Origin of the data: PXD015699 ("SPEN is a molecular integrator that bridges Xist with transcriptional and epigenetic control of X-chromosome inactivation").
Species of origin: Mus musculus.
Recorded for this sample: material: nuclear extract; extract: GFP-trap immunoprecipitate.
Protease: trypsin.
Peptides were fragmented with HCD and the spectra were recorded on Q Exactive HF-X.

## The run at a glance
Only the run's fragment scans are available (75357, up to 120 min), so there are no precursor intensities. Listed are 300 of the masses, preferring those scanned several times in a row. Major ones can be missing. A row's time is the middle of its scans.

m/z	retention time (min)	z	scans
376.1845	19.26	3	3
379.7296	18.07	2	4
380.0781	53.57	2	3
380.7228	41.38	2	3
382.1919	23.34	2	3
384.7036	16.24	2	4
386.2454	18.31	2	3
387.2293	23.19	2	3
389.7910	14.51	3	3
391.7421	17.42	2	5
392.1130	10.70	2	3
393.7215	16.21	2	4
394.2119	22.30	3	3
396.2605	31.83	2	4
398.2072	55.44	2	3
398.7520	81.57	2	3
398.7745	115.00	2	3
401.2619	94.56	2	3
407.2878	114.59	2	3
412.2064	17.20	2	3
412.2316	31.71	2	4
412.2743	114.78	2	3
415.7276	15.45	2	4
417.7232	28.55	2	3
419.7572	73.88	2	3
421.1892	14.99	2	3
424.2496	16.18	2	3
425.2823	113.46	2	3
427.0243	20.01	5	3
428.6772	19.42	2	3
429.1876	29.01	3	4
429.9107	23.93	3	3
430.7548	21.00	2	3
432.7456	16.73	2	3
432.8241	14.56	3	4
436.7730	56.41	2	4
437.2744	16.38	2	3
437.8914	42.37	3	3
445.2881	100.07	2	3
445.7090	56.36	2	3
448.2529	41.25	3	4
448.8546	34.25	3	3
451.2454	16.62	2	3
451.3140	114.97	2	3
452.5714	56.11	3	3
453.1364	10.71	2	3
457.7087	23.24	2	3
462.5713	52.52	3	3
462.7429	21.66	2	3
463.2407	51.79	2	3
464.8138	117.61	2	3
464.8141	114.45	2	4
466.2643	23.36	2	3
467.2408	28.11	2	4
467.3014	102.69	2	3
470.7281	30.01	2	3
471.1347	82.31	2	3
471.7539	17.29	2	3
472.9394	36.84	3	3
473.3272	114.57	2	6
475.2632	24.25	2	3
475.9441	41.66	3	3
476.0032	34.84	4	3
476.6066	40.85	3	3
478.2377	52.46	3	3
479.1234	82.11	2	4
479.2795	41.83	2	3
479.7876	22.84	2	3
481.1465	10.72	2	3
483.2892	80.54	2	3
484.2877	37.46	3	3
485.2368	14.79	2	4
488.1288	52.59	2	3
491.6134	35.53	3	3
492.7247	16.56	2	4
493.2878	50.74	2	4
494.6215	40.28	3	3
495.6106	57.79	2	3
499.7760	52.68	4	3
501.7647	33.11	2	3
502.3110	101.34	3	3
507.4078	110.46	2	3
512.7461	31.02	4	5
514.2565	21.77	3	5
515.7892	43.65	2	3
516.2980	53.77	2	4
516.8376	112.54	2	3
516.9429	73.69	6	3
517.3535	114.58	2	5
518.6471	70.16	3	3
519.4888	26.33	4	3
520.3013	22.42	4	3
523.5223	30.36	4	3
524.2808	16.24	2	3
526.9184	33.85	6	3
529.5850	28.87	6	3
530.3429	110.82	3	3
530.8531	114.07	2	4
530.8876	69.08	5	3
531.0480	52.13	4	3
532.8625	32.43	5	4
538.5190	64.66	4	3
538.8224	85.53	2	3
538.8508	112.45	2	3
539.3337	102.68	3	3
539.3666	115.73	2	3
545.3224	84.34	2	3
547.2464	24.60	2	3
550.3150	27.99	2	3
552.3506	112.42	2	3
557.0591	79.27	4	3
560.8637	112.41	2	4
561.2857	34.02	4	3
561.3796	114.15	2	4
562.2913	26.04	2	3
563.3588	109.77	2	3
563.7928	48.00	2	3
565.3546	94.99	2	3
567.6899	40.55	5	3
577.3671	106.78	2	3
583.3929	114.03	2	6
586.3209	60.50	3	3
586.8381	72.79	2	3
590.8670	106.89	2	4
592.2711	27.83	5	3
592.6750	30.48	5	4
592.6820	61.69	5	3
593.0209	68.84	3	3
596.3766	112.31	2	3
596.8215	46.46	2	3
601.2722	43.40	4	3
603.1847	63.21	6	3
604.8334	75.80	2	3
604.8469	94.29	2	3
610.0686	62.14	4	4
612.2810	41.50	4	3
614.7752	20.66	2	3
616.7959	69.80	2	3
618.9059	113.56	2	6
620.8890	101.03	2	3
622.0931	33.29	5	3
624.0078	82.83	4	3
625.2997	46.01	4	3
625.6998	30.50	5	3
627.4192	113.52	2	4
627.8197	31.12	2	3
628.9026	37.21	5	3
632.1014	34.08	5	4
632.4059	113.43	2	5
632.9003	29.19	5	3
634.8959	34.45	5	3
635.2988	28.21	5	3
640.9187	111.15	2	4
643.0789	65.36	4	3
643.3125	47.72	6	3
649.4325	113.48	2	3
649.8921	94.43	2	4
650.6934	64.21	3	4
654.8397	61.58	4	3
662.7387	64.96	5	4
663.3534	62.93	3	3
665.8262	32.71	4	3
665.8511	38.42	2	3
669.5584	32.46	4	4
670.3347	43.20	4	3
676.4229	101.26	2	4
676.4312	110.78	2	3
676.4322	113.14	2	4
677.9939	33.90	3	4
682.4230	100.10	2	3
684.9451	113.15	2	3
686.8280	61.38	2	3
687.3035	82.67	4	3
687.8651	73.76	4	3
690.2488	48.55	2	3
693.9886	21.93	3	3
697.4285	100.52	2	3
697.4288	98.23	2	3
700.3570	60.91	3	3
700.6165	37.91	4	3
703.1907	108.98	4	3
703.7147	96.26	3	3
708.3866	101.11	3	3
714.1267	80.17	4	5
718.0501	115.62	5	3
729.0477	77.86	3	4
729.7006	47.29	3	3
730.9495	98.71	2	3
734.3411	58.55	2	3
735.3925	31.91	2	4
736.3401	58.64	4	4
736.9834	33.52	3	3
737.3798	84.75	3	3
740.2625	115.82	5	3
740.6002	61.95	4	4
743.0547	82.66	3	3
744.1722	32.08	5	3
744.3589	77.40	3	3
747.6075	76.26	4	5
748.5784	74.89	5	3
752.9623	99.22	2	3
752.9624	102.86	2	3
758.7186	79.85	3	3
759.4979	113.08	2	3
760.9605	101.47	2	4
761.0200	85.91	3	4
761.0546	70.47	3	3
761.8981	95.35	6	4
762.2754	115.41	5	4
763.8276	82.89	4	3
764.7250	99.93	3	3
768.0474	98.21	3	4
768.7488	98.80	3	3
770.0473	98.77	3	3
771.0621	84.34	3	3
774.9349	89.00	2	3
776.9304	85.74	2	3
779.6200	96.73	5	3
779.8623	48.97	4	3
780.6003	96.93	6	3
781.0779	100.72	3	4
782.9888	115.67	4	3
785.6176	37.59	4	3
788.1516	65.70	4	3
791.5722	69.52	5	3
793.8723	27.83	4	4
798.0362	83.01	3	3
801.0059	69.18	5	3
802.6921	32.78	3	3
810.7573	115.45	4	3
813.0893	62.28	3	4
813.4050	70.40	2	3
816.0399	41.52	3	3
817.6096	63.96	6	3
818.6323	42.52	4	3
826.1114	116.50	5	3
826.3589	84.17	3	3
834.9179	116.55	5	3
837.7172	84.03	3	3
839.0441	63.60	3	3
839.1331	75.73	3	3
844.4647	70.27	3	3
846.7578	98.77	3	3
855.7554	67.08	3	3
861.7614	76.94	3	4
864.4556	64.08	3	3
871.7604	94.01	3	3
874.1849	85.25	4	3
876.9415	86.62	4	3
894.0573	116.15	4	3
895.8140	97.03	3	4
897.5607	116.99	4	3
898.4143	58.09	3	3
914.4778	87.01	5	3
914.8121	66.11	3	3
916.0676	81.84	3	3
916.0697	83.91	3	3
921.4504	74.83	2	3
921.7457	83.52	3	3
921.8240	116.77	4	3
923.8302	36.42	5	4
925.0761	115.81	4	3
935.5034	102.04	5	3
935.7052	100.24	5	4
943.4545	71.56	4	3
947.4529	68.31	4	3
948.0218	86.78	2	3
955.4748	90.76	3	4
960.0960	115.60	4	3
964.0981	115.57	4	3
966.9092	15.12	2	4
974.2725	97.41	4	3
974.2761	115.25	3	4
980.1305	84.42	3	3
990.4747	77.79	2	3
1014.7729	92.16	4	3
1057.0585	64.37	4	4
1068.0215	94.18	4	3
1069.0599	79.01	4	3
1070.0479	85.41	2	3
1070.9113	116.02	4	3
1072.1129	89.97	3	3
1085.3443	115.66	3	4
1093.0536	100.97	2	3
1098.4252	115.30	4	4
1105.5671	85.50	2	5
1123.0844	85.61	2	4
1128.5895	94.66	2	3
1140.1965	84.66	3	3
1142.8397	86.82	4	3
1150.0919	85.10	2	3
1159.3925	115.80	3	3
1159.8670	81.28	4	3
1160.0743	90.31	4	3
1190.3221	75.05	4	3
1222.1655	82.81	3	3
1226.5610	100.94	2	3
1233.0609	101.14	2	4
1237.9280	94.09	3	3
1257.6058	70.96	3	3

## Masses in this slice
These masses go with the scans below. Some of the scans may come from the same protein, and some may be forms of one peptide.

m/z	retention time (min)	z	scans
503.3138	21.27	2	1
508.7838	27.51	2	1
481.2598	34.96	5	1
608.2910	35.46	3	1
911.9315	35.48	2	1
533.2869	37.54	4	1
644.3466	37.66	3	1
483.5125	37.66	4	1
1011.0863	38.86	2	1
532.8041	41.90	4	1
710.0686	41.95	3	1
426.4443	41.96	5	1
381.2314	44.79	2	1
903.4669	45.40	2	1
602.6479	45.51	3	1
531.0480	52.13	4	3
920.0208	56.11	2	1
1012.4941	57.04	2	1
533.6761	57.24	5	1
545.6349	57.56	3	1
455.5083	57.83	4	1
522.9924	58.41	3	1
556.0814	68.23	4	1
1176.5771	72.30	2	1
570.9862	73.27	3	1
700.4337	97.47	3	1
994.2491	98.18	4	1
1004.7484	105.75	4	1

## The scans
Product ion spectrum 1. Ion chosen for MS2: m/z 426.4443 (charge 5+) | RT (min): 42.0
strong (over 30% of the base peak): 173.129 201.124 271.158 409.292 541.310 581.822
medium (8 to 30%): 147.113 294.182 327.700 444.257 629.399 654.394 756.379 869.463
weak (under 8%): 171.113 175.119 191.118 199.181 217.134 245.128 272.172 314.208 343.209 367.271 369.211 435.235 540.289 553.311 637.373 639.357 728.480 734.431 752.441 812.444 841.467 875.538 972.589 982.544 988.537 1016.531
Marked peaks: 147.113 y1; 629.399 y5; 875.538 y7; 972.589 y8; 540.289 b5; 639.357 b6; 752.441 b7; 734.431 b7-H2O; 982.544 b17-H2O 2+
Possible peptides:
* ARPNTVIFQEPFVPKKEK 0.90
Source protein: Targeting protein for Xklp2 (Tpx2, A2APB8)

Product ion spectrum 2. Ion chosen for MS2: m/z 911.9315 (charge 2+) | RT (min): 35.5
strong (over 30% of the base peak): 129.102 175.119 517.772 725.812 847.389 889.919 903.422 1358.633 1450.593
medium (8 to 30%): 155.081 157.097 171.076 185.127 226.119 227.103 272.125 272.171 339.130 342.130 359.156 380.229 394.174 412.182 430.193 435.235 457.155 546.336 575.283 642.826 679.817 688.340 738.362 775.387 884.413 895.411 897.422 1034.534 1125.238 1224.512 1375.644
Marked peaks: 175.119 y1; 272.171 y2; 435.235 y3; 1034.534 y8; 517.772 y8 2+; 575.283 y9 2+; 1375.644 y11; 688.340 y11 2+; 775.387 y6-NH3; 1358.633 y11-NH3; 679.817 y11-NH3 2+; 171.076 b2-H2O; 272.125 b3-H2O; 359.156 b4-H2O; 430.193 b5-H2O; 903.422 prec-NH3 2+; 227.103 PE internal; 342.130 PED internal
Possible peptides:
* STTSAPEDEISNRYPR 0.90
Source protein: PRKC apoptosis WT1 regulator protein (Pawr, Q925B0)

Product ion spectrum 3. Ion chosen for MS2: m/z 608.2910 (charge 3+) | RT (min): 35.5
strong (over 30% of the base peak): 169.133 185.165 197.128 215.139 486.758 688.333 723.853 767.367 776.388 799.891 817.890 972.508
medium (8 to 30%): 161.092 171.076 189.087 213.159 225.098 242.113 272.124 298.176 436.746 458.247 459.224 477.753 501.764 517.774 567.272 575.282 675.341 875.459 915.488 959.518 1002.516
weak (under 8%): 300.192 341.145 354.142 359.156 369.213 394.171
Same neutral mass as scan 2, in a different charge state and at about the same time. Shared peaks include scan 2's y8 2+, y9 2+ and y11 2+.
Marked peaks: 517.774 y8 2+; 575.282 y9 2+; 688.333 y11 2+; 723.853 y12 2+; 767.367 y13 2+; 817.890 y14 2+; 189.087 b2; 171.076 b2-H2O; 272.124 b3-H2O; 359.156 b4-H2O; 161.092 a2
Possible peptides:
* STTSAPEDEISNRYPR 0.90
Source protein: PRKC apoptosis WT1 regulator protein (Pawr, Q925B0)

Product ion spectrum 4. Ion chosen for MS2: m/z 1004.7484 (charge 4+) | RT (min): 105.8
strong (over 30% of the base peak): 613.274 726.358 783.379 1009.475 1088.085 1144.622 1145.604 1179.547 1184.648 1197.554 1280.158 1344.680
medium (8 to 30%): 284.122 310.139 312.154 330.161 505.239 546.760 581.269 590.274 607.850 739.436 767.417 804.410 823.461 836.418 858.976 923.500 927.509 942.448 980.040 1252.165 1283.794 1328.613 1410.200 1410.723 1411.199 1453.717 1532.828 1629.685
Marked peaks: 804.410 y7; 1184.648 y11; 1532.828 y14; 823.461 y15 2+; 858.976 y16 2+; 923.500 y17 2+; 980.040 y18 2+; 1088.085 y20 2+; 1144.622 y21 2+; 330.161 b2; 613.274 b5; 726.358 b6; 783.379 b7; 1009.475 b9; 505.239 b9 2+; 1197.554 b11; 1629.685 b15; 546.760 b10-H2O 2+; 1179.547 b11-H2O; 590.274 b11-H2O 2+; 284.122 GPE internal
Possible peptides:
* (ac)-MRGPELGPETSMEGDVLDTLEALGYKGPLLEEQALSK 0.99
Source protein: Protein FAM98B (Fam98b, Q80VD1)

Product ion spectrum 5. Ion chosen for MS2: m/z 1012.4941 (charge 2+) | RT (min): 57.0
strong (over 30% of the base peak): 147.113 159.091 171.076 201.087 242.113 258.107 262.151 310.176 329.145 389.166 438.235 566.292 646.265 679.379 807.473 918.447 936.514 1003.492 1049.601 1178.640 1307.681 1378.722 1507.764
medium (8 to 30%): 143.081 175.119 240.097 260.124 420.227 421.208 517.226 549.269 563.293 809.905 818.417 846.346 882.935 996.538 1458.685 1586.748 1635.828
Marked peaks: 147.113 y1; 310.176 y2; 438.235 y3; 566.292 y4; 679.379 y5; 807.473 y6; 936.514 y7; 1049.601 y8; 1178.640 y9; 1307.681 y10; 1378.722 y11; 1507.764 y12; 1635.828 y13; 818.417 y13 2+; 882.935 y14 2+; 918.447 y15 2+; 260.124 b3; 389.166 b4; 517.226 b5; 646.265 b6; 846.346 b8; 1458.685 b13; 1586.748 b14; 420.227 y3-H2O; 421.208 y3-NH3; 549.269 y4-NH3; 809.905 y13-NH3 2+; 171.076 b2-H2O; 242.113 b3-H2O; 1003.492 prec-H2O 2+; 201.087 AE internal; 240.097 EQ-H2O internal; 258.107 EQ internal; 329.145 AEQ internal
Possible peptides:
* STAEQEAEELEKLQQYK 0.99
Source protein: Targeting protein for Xklp2 (Tpx2, A2APB8)

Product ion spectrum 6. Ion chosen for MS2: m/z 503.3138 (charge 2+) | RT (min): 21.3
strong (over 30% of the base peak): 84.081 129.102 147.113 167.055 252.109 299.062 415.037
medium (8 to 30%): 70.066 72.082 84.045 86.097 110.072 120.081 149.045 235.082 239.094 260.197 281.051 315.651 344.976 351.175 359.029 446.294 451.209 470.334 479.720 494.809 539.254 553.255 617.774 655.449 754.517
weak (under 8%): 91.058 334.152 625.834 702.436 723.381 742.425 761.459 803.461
Marked peaks: 147.113 y1; 260.197 y2; 470.334 y4; 655.449 y6; 754.517 y7; 446.294 y8 2+; 252.109 b2; 351.175 b3; 129.102 y1-H2O; 235.082 b2-NH3; 334.152 b3-NH3; 70.066 imm(P); 72.082 imm(V); 84.081 imm(K-NH3); 86.097 imm(L/I); 110.072 imm(H)
Possible peptides:
* NHVGKPLLK 0.99
Source protein: Protein FAM98B (Fam98b, Q80VD1) (or a close relative)

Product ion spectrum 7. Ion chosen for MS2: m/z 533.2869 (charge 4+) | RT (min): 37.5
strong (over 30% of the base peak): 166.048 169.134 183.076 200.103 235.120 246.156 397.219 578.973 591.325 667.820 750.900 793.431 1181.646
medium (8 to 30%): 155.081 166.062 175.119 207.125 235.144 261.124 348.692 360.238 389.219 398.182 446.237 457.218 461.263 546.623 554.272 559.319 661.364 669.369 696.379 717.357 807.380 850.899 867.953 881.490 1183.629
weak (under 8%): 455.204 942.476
Marked peaks: 175.119 y1; 246.156 y2; 446.237 y4; 559.319 y5; 696.379 y6; 348.692 y6 2+; 793.431 y7; 397.219 y7 2+; 461.263 y8 2+; 1181.646 y10; 591.325 y10 2+; 669.369 y12 2+; 750.900 y13 2+; 546.623 y14 3+; 867.953 y15 2+; 578.973 y15 3+; 200.103 b2; 183.076 b2-NH3; 207.125 PH-CO internal; 235.120 PH internal; 261.124 PY internal; 389.219 PYK internal; 398.182 PHY internal; 455.204 PHYG internal; 457.218 HYGV internal; 554.272 PHYGV internal
Possible peptides:
* AQPVPHYGVPYKPHIAEAR 0.99
Source protein: Targeting protein for Xklp2 (Tpx2, A2APB8)

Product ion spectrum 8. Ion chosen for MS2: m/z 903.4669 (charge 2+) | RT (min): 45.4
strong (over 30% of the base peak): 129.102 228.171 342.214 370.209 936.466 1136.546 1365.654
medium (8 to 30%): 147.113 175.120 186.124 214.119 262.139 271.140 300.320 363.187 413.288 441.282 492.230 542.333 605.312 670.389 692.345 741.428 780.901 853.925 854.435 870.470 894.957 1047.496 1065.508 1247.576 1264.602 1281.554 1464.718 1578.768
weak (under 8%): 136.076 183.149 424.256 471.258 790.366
Marked peaks: 147.113 y1; 262.139 y2; 363.187 y3; 492.230 y4; 605.312 y5; 692.345 y6; 936.466 y8; 1065.508 y9; 1136.546 y10; 1264.602 y11; 1365.654 y12; 1464.718 y13; 1578.768 y14; 853.925 y15 2+; 228.171 b2; 342.214 b3; 441.282 b4; 542.333 b5; 670.389 b6; 741.428 b7; 870.470 b8; 129.102 y1-H2O; 1047.496 y9-H2O; 1247.576 y11-NH3; 424.256 b4-NH3; 413.288 a4; 894.957 prec-NH3 2+; 186.124 NV-CO internal; 214.119 NV internal
Possible peptides:
* VKNVTQAEPFSLETDK 0.99
Source protein: Targeting protein for Xklp2 (Tpx2, A2APB8)

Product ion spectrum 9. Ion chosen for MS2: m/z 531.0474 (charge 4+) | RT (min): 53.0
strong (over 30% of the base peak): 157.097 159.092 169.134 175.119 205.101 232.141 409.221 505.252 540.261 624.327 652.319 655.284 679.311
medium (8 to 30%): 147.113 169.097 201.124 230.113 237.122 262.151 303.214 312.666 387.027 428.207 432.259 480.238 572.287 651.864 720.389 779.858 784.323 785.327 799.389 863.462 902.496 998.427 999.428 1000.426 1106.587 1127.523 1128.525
Marked peaks: 175.119 y1; 303.214 y2; 432.259 y3; 902.496 y7; 1106.587 y9; 651.864 y11 2+; 863.462 y15 2+; 169.097 b2
Possible peptides:
* APVKPPTQPVGFDLEIEKR 0.90
Source protein: Targeting protein for Xklp2 (Tpx2, A2APB8)

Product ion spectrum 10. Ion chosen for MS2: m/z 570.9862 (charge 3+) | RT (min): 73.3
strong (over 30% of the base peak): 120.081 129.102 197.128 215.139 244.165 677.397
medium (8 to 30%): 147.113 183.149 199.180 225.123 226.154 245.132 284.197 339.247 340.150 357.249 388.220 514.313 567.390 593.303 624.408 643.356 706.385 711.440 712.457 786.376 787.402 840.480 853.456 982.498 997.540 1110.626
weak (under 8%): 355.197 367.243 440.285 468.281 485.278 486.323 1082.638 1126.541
Marked peaks: 147.113 y1; 244.165 y2; 357.249 y3; 567.390 y5; 284.197 y5 2+; 624.408 y6; 711.440 y7; 840.480 y8; 677.397 y12 2+; 129.102 y1-H2O; 226.154 y2-H2O; 485.278 y9-H2O 2+; 225.123 b2-H2O; 340.150 b3-H2O; 593.303 b5-H2O; 706.385 b6-H2O; 853.456 b7-H2O; 982.498 b8-H2O; 215.139 a2; 355.197 SGPI internal; 367.243 PRI internal; 514.313 PRIF internal; 643.356 PRIFE internal; 120.081 imm(F)
Possible peptides:
* ELDPRIFESGPILPK 0.99
Source protein: Targeting protein for Xklp2 (Tpx2, A2APB8)

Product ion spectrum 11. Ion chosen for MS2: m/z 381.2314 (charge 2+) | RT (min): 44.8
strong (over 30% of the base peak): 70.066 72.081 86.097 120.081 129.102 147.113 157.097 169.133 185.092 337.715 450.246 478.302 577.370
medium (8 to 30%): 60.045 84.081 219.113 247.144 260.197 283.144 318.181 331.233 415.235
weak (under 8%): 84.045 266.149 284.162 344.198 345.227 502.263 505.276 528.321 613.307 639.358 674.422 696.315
Marked peaks: 147.113 y1; 260.197 y2; 331.233 y3; 478.302 y4; 577.370 y5; 674.422 y6; 337.715 y6 2+; 185.092 b2; 284.162 b3; 502.263 b5; 129.102 y1-H2O; 266.149 b3-H2O; 60.045 a1; 157.097 a2; 219.113 FA internal; 247.144 VF internal; 318.181 VFA internal; 344.198 PVF internal; 415.235 PVFA internal; 528.321 PVFAL internal; 70.066 imm(P); 72.081 imm(V); 84.081 imm(K-NH3); 86.097 imm(L/I); 120.081 imm(F)
Possible peptides:
* SPVFALK 0.99
Source protein: Targeting protein for Xklp2 (Tpx2, A2APB8)

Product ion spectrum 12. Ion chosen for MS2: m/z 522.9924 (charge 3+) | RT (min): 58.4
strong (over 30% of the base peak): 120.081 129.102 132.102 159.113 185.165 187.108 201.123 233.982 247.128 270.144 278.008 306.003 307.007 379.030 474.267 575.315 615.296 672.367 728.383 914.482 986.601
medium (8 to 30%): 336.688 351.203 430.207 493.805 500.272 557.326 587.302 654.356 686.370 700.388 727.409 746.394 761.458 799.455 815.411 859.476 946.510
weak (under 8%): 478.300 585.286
Marked peaks: 478.300 y4; 761.458 y7; 986.601 y9; 493.805 y9 2+; 129.102 y1-H2O; 185.165 a2; 120.081 imm(F)
Possible peptides:
* VIPATVPKSPVFALK 0.60
Source protein: Targeting protein for Xklp2 (Tpx2, A2APB8), if the peptide is right
Probable co-eluting peptide: VSIKEELDI (2+, m/z 523.29): 132.102 y1; 187.108 b2; 247.128 y2; 557.326 b5; 686.370 b6; 746.394 y6; 799.455 b7; 859.476 y7; 914.482 b8; 946.510 y8

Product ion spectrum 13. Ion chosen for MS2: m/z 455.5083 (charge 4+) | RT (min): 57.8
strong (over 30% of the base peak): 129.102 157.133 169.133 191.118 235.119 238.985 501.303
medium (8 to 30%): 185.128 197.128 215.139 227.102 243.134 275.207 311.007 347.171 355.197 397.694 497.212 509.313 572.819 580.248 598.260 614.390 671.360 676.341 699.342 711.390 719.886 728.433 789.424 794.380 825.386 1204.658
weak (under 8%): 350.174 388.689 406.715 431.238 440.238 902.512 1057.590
Marked peaks: 275.207 y2; 501.303 y4; 614.390 y5; 728.433 y6; 1057.590 y9; 1204.658 y10; 671.360 y11 2+; 719.886 y12 2+; 185.128 b2; 129.102 y1-H2O; 157.133 a2; 355.197 PEK internal; 431.238 PVPH internal; 497.212 PHFD internal; 598.260 PHFDT internal
Possible peptides:
* ALPVPHFDTINLPEKK 0.99
Source protein: Targeting protein for Xklp2 (Tpx2, A2APB8)

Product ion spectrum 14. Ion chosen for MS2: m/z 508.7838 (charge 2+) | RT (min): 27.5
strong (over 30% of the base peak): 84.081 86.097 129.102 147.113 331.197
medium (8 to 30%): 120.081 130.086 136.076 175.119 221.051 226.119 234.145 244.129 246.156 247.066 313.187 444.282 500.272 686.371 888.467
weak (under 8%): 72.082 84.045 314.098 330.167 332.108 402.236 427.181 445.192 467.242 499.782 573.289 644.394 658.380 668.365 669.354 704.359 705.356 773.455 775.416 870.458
Marked peaks: 147.113 y1; 234.145 y2; 331.197 y3; 444.282 y4; 644.394 y6; 888.467 y8; 244.129 b2; 573.289 b5; 686.371 b6; 870.458 b8; 129.102 y1-H2O; 130.086 y1-NH3; 313.187 y3-H2O; 226.119 b2-H2O; 668.365 b6-H2O; 658.380 a6; 499.782 prec-H2O 2+; 500.272 prec-NH3 2+; 314.098 DES-H2O internal; 330.167 ESL internal; 332.108 DES internal; 445.192 DESL internal; 84.045 imm(E-H2O); 84.081 imm(K-NH3); 86.097 imm(L/I)
Possible peptides:
* KDESLLPSK 0.99
Source protein: Targeting protein for Xklp2 (Tpx2, A2APB8)

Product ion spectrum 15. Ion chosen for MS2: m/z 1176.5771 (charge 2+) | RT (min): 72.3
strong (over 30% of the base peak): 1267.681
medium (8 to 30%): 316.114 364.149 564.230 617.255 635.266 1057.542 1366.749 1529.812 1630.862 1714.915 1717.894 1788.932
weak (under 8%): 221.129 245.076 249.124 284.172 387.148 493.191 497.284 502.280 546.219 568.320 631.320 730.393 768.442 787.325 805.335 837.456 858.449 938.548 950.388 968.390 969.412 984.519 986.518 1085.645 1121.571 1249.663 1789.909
Marked peaks: 284.172 y2; 502.280 y4; 631.320 y5; 730.393 y6; 858.449 y7; 1057.542 y9; 1267.681 y11; 1366.749 y12; 1529.812 y13; 1630.862 y14; 1717.894 y15; 1788.932 y16; 249.124 b2; 364.149 b3; 493.191 b4; 564.230 b5; 635.266 b6; 1249.663 y11-H2O; 546.219 b5-H2O; 617.255 b6-H2O; 805.335 b8-H2O; 221.129 a2; 245.076 DE internal; 316.114 DEA internal; 387.148 DEAA internal
Possible peptides:
* TFDEAASTYVPIAQQVEAFHK 0.99
Source protein: Targeting protein for Xklp2 (Tpx2, A2APB8)

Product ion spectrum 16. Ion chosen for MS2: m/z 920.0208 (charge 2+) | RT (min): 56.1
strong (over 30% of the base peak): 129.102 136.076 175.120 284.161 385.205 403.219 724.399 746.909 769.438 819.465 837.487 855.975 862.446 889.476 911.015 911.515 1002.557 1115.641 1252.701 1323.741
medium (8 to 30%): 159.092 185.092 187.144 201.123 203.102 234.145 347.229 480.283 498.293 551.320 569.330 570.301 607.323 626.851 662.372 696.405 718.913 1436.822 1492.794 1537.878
Marked peaks: 234.145 y2; 347.229 y3; 889.476 y8; 1002.557 y9; 1115.641 y10; 1252.701 y11; 626.851 y11 2+; 1323.741 y12; 662.372 y12 2+; 1436.822 y13; 718.913 y13 2+; 1537.878 y14; 769.438 y14 2+; 203.102 b2; 403.219 b4; 724.399 b7; 837.487 b8; 746.909 b14 2+; 129.102 y1-H2O; 185.092 b2-H2O; 284.161 b3-H2O; 385.205 b4-H2O; 498.293 b5-H2O; 569.330 b6-H2O; 819.465 b8-H2O; 696.405 a7; 911.015 prec-H2O 2+; 911.515 prec-NH3 2+; 201.123 TV internal
Possible peptides:
* TTVTLAHLLAAREDLSK 0.99
Source protein: Protein FAM98B (Fam98b, Q80VD1)

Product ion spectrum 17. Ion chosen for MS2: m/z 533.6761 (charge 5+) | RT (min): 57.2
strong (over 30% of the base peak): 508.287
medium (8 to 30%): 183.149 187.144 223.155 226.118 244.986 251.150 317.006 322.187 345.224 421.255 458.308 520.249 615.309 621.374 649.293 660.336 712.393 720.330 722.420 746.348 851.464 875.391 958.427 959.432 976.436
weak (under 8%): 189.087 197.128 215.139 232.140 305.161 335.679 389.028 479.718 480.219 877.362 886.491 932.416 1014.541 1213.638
Marked peaks: 886.491 y7; 1014.541 y8; 1213.638 y10; 712.393 y12 2+; 508.287 y13 3+; 520.249 b4; 649.293 b5; 720.330 b6
Possible peptides:
* RTFDEAASTYVPIAQQVEAFHKR 0.90
Source protein: Targeting protein for Xklp2 (Tpx2, A2APB8)
Probable co-eluting peptide: ISREEMETLSVFR (3+, m/z 532.94): 322.187 y2; 421.255 y3; 615.309 b5; 621.374 y5; 722.420 y6; 746.348 b6; 851.464 y7; 875.391 b7; 976.436 b8

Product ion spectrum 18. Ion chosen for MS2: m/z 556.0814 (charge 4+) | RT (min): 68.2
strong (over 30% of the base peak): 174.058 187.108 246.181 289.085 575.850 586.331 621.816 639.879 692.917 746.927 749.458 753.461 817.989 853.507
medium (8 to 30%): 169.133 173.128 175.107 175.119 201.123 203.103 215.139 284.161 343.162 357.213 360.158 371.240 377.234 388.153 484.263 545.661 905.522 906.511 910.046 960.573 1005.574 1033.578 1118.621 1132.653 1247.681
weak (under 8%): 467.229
Against scan 16, this peptide measures about 382.27 Da heavier. Recurring here: scan 16's b2. Shifted by that mass, divided by the ion's charge: scan 16's y11 2+ to 817.989 (y14 2+ here), y12 2+ to 853.507 (y15 2+ here), y13 2+ to 910.046 (y16 2+ here), y14 2+ to 960.573 (y17 2+ here).
Marked peaks: 175.119 y1; 692.917 y12 2+; 749.458 y13 2+; 817.989 y14 2+; 545.661 y14 3+; 853.507 y15 2+; 910.046 y16 2+; 960.573 y17 2+; 203.103 b2; 284.161 b3-H2O; 175.107 a2
Possible peptides:
* TTVTLAHLLAAREDLSKIIR 0.90
Source protein: Protein FAM98B (Fam98b, Q80VD1)

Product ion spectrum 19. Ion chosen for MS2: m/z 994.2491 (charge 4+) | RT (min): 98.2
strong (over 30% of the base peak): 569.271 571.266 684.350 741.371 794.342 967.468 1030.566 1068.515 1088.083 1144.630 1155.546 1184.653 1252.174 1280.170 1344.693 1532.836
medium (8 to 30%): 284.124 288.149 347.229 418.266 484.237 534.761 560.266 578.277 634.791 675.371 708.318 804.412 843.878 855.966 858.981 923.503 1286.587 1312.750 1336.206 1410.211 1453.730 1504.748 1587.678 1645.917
Compared with scan 4, this peptide measures about 42.00 Da lighter. Shared peaks include that scan's y7, y11, y14, y16 2+, y17 2+, y20 2+ and y21 2+. Shifted by that mass, divided by the ion's charge: that scan's b5 to 571.266, b6 to 684.350, b7 to 741.371, b9 to 967.468, b9 2+ to 484.237.
Marked peaks: 347.229 y3; 418.266 y4; 675.371 y6; 804.412 y7; 1184.653 y11; 1312.750 y12; 1532.836 y14; 1645.917 y15; 858.981 y16 2+; 923.503 y17 2+; 1088.083 y20 2+; 1144.630 y21 2+; 1280.170 y24 2+; 1344.693 y25 2+; 1410.211 y26 2+; 1453.730 y27 2+; 288.149 b2; 571.266 b5; 684.350 b6; 741.371 b7; 967.468 b9; 484.237 b9 2+; 1068.515 b10; 534.761 b10 2+; 1155.546 b11; 578.277 b11 2+; 1286.587 b12; 708.318 b13 2+; 1587.678 b15; 794.342 b15 2+; 843.878 b16 2+; 569.271 b11-H2O 2+; 634.791 b12-H2O 2+; 284.124 GPE internal
Possible peptides:
* MRGPELGPETSMEGDVLDTLEALGYKGPLLEEQALSK 0.99
Source protein: Protein FAM98B (Fam98b, Q80VD1)

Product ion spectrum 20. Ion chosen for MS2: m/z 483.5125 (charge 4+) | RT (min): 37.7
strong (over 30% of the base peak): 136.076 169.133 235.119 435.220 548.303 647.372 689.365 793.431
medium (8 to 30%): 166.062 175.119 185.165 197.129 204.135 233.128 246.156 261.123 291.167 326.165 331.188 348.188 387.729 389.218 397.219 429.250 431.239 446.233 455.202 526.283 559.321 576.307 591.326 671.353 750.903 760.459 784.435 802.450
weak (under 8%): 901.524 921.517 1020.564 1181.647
Against scan 7, the neutral mass is about 199.10 Da lighter. The peaks in common include scan 7's y2, y4, y5, y7, y7 2+, y10, y10 2+ and y13 2+.
Marked peaks: 175.119 y1; 246.156 y2; 446.233 y4; 559.321 y5; 793.431 y7; 397.219 y7 2+; 921.517 y8; 1181.647 y10; 591.326 y10 2+; 750.903 y13 2+; 197.129 b2; 431.239 b4; 326.165 b6 2+; 169.133 a2; 389.218 PYK internal; 455.202 PHYG internal; 136.076 imm(Y)
Possible peptides:
* PVPHYGVPYKPHIAEAR 0.99
Source protein: Targeting protein for Xklp2 (Tpx2, A2APB8)

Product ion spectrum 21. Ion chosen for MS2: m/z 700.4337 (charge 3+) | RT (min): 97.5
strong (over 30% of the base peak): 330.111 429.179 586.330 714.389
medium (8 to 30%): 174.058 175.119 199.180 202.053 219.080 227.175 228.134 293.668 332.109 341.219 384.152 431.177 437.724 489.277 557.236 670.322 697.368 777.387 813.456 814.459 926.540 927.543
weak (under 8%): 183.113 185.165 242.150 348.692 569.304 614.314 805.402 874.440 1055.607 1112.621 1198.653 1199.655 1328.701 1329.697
Marked peaks: 227.175 b2; 199.180 a2
Possible peptides:
* LLLFLSTELQALQILQKK 0.60
Source protein: Protein FAM98B (Fam98b, Q80VD1), if the peptide is right

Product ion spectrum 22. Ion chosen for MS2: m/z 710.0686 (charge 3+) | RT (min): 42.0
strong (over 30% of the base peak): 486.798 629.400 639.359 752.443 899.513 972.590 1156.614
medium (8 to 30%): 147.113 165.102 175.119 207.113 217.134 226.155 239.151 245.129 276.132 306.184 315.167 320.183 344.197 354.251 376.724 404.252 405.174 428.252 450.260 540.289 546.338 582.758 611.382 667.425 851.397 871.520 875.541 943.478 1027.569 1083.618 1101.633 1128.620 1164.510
Same neutral mass as scan 1, in a different charge state and at about the same time. Recurring here: that scan's b5, b6, b7, y1, y5, y7 and y8.
Marked peaks: 147.113 y1; 404.252 y3; 629.400 y5; 875.541 y7; 972.590 y8; 486.798 y8 2+; 1101.633 y9; 540.289 b5; 639.359 b6; 320.183 b6 2+; 752.443 b7; 376.724 b7 2+; 899.513 b8; 450.260 b8 2+; 1027.569 b9; 1156.614 b10; 1083.618 y9-H2O; 871.520 a8; 1128.620 a10; 217.134 PF-CO internal; 226.155 PK internal; 245.129 PF internal; 315.167 NTV internal; 344.197 PFV internal; 354.251 PKK internal; 428.252 NTVI internal
Possible peptides:
* ARPNTVIFQEPFVPKKEK 0.99
Source protein: Targeting protein for Xklp2 (Tpx2, A2APB8)

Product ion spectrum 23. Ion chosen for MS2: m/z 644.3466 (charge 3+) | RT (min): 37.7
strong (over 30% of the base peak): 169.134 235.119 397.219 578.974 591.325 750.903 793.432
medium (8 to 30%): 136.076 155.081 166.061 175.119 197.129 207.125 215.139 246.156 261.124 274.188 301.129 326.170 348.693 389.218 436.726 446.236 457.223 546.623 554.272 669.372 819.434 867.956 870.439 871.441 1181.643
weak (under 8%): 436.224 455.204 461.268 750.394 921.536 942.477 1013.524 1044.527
The same neutral mass as scan 20, at another charge and at about the same time. Shared peaks include scan 20's y2, y4, y7, y7 2+, y8, y10, y10 2+ and y13 2+.
Marked peaks: 175.119 y1; 246.156 y2; 446.236 y4; 348.693 y6 2+; 793.432 y7; 397.219 y7 2+; 921.536 y8; 461.268 y8 2+; 1181.643 y10; 591.325 y10 2+; 669.372 y12 2+; 750.903 y13 2+; 819.434 y14 2+; 546.623 y14 3+; 867.956 y15 2+; 578.974 y15 3+; 197.129 b2; 326.170 b6 2+; 750.394 b7; 870.439 b16-NH3 2+; 169.134 a2; 207.125 PH-CO internal; 235.119 PH internal; 261.124 PY internal; 301.129 HY internal; 389.218 PYK internal; 455.204 PHYG internal; 457.223 HYGV internal; 554.272 PHYGV internal; 136.076 imm(Y)
Possible peptides:
* PVPHYGVPYKPHIAEAR 0.99
Source protein: Targeting protein for Xklp2 (Tpx2, A2APB8)

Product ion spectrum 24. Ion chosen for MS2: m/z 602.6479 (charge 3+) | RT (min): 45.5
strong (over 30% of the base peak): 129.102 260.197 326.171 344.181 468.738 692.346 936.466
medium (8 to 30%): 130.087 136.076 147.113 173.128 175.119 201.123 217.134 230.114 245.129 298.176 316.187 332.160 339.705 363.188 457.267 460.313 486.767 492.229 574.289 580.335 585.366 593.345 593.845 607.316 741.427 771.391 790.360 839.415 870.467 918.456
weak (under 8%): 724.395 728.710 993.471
The same neutral mass as scan 8, at another charge and at about the same time. The peaks in common include that scan's b7, b8, y1, y3, y4, y6 and y8.
Marked peaks: 147.113 y1; 363.188 y3; 492.229 y4; 692.346 y6; 839.415 y7; 936.466 y8; 468.738 y8 2+; 741.427 b7; 870.467 b8; 129.102 y1-H2O; 130.087 y1-NH3; 918.456 y8-H2O; 724.395 b7-NH3; 326.171 LET-H2O internal; 332.160 PFS internal; 344.181 LET internal; 574.289 PFSLE internal
Possible peptides:
* VKNVTQAEPFSLETDK 0.90
Source protein: Targeting protein for Xklp2 (Tpx2, A2APB8)

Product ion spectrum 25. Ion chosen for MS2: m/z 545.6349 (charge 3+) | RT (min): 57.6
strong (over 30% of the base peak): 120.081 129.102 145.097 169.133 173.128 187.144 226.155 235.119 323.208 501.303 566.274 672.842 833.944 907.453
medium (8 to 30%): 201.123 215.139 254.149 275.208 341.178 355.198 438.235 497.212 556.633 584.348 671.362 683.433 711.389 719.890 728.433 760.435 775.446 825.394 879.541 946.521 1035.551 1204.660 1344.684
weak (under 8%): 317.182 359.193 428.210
Compared with scan 13, this peptide measures about 184.12 Da lighter. Shared peaks include that scan's y2, y4, y6, y10, y11 2+ and y12 2+.
Marked peaks: 275.208 y2; 501.303 y4; 728.433 y6; 1204.660 y10; 671.362 y11 2+; 719.890 y12 2+; 129.102 y1-H2O; 169.133 a2; 355.198 PEK internal; 497.212 PHFD internal; 120.081 imm(F)
Possible peptides:
* PVPHFDTINLPEKK 0.90
Source protein: Targeting protein for Xklp2 (Tpx2, A2APB8)

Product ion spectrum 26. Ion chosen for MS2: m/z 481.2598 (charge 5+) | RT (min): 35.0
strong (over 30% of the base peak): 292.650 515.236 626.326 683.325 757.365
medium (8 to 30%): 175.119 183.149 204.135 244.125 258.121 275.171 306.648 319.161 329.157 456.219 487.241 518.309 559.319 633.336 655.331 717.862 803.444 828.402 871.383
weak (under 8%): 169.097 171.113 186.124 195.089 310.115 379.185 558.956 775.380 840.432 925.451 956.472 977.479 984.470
Marked peaks: 204.135 y2; 275.171 y3; 559.319 y7; 840.432 y10; 977.479 y11; 717.862 y15 2+; 775.380 y16 2+; 186.124 y2-H2O
Possible peptides:
* AAKPLPFKDPNFVHSGHGGAVAGK 0.90
Source protein: INO80 complex subunit C (Ino80c, Q8BHA0)
Probable co-eluting peptide: RDGWPAMGIHGDK (3+, m/z 480.57): 319.161 y3; 329.157 b3; 456.219 y4; 515.236 b4; 626.326 y6; 683.325 b6; 757.365 y7; 828.402 y8; 871.383 b8; 925.451 y9; 984.470 b9

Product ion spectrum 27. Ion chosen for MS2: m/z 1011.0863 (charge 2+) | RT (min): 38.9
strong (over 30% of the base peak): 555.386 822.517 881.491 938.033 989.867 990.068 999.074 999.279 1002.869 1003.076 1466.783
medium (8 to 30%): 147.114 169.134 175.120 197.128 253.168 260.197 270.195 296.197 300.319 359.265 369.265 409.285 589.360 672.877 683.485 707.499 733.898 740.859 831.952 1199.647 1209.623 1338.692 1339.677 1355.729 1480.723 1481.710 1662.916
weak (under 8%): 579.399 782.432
Marked peaks: 147.114 y1; 260.197 y2; 359.265 y3; 555.386 y5; 683.485 y6; 1199.647 y10; 270.195 b2; 369.265 b3; 579.399 b5; 707.499 b6; 822.517 b7; 1338.692 b11; 1466.783 b12; 733.898 b12 2+; 782.432 b13 2+; 1662.916 b14; 831.952 b14 2+; 881.491 b15 2+; 938.033 b16 2+; 253.168 b2-NH3; 169.134 VP-CO internal; 197.128 VP internal; 296.197 PVV internal; 409.285 PVVI internal
Possible peptides:
* IRVPIKDEEEEKPVVIK 0.99
Source protein: Targeting protein for Xklp2 (Tpx2, A2APB8)

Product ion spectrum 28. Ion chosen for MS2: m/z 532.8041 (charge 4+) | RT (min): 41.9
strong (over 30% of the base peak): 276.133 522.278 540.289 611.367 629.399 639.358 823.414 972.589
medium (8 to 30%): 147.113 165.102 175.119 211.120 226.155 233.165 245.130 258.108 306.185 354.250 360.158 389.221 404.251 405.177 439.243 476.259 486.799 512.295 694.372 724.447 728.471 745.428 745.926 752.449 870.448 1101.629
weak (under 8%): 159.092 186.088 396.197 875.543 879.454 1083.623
Same neutral mass as scan 1, at another charge and at about the same time. The peaks in common include that scan's b5, b6, b7, y1, y5, y7 and y8.
Marked peaks: 147.113 y1; 404.251 y3; 629.399 y5; 728.471 y6; 875.543 y7; 972.589 y8; 486.799 y8 2+; 1101.629 y9; 745.428 y12 2+; 439.243 b4; 540.289 b5; 639.358 b6; 752.449 b7; 1083.623 y9-H2O; 211.120 b2-NH3; 522.278 b5-H2O; 512.295 a5; 611.367 a6; 724.447 a7; 226.155 PK internal; 245.130 PF internal; 258.108 QE internal; 276.133 FQ internal; 354.250 PKK internal; 389.221 IFQ internal; 405.177 FQE internal; 745.926 y12 2+ isotope
Possible peptides:
* ARPNTVIFQEPFVPKKEK 0.99
Source protein: Targeting protein for Xklp2 (Tpx2, A2APB8)

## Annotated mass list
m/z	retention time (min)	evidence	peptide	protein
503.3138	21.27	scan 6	NHVGKPLLK	Fam98b (or a close relative)
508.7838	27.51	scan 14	KDESLLPSK	Tpx2
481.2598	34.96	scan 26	AAKPLPFKDPNFVHSGHGGAVAGK	Ino80c
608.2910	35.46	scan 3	STTSAPEDEISNRYPR	Pawr
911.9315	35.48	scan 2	STTSAPEDEISNRYPR	Pawr
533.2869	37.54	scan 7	AQPVPHYGVPYKPHIAEAR	Tpx2
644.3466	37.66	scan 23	PVPHYGVPYKPHIAEAR	Tpx2
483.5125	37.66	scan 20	PVPHYGVPYKPHIAEAR	Tpx2
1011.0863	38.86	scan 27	IRVPIKDEEEEKPVVIK	Tpx2
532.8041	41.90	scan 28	ARPNTVIFQEPFVPKKEK	Tpx2
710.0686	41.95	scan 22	ARPNTVIFQEPFVPKKEK	Tpx2
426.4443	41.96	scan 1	ARPNTVIFQEPFVPKKEK	Tpx2
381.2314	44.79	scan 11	SPVFALK	Tpx2
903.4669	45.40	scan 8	VKNVTQAEPFSLETDK	Tpx2
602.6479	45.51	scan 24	VKNVTQAEPFSLETDK	Tpx2
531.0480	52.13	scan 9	APVKPPTQPVGFDLEIEKR	Tpx2
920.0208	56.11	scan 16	TTVTLAHLLAAREDLSK	Fam98b
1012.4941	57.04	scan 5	STAEQEAEELEKLQQYK	Tpx2
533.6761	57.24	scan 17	RTFDEAASTYVPIAQQVEAFHKR	Tpx2
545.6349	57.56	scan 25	PVPHFDTINLPEKK	Tpx2
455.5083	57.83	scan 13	ALPVPHFDTINLPEKK	Tpx2
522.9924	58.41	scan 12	VIPATVPKSPVFALK (uncertain)	Tpx2, if the peptide is right
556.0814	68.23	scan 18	TTVTLAHLLAAREDLSKIIR	Fam98b
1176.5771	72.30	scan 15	TFDEAASTYVPIAQQVEAFHK	Tpx2
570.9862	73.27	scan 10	ELDPRIFESGPILPK	Tpx2
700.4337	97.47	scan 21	LLLFLSTELQALQILQKK (uncertain)	Fam98b, if the peptide is right
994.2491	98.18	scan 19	MRGPELGPETSMEGDVLDTLEALGYKGPLLEEQALSK	Fam98b
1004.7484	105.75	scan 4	(ac)-MRGPELGPETSMEGDVLDTLEALGYKGPLLEEQALSK	Fam98b

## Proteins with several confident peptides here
- Scans 1, 5, 7, 8, 9, 10, 11, 13, 14, 15, 17, 20, 22, 23, 24, 25, 27 and 28: 14 peptides of Targeting protein for Xklp2 (Tpx2, A2APB8). These scans cover residues 317-339, 350-358, 385-401, 406-420, 422-440, 486-492, 495-530, 567-598 and 626-643 of its 745 residues. Scan 12 may belong here too.
- Scans 4, 6, 16, 18 and 19: 4 peptides of Protein FAM98B (Fam98b, Q80VD1). These scans cover residues 1-37, 188-196 and 264-283 of its 429 residues. 1 of the peptides could also come from a close relative. Scan 21 may belong here too.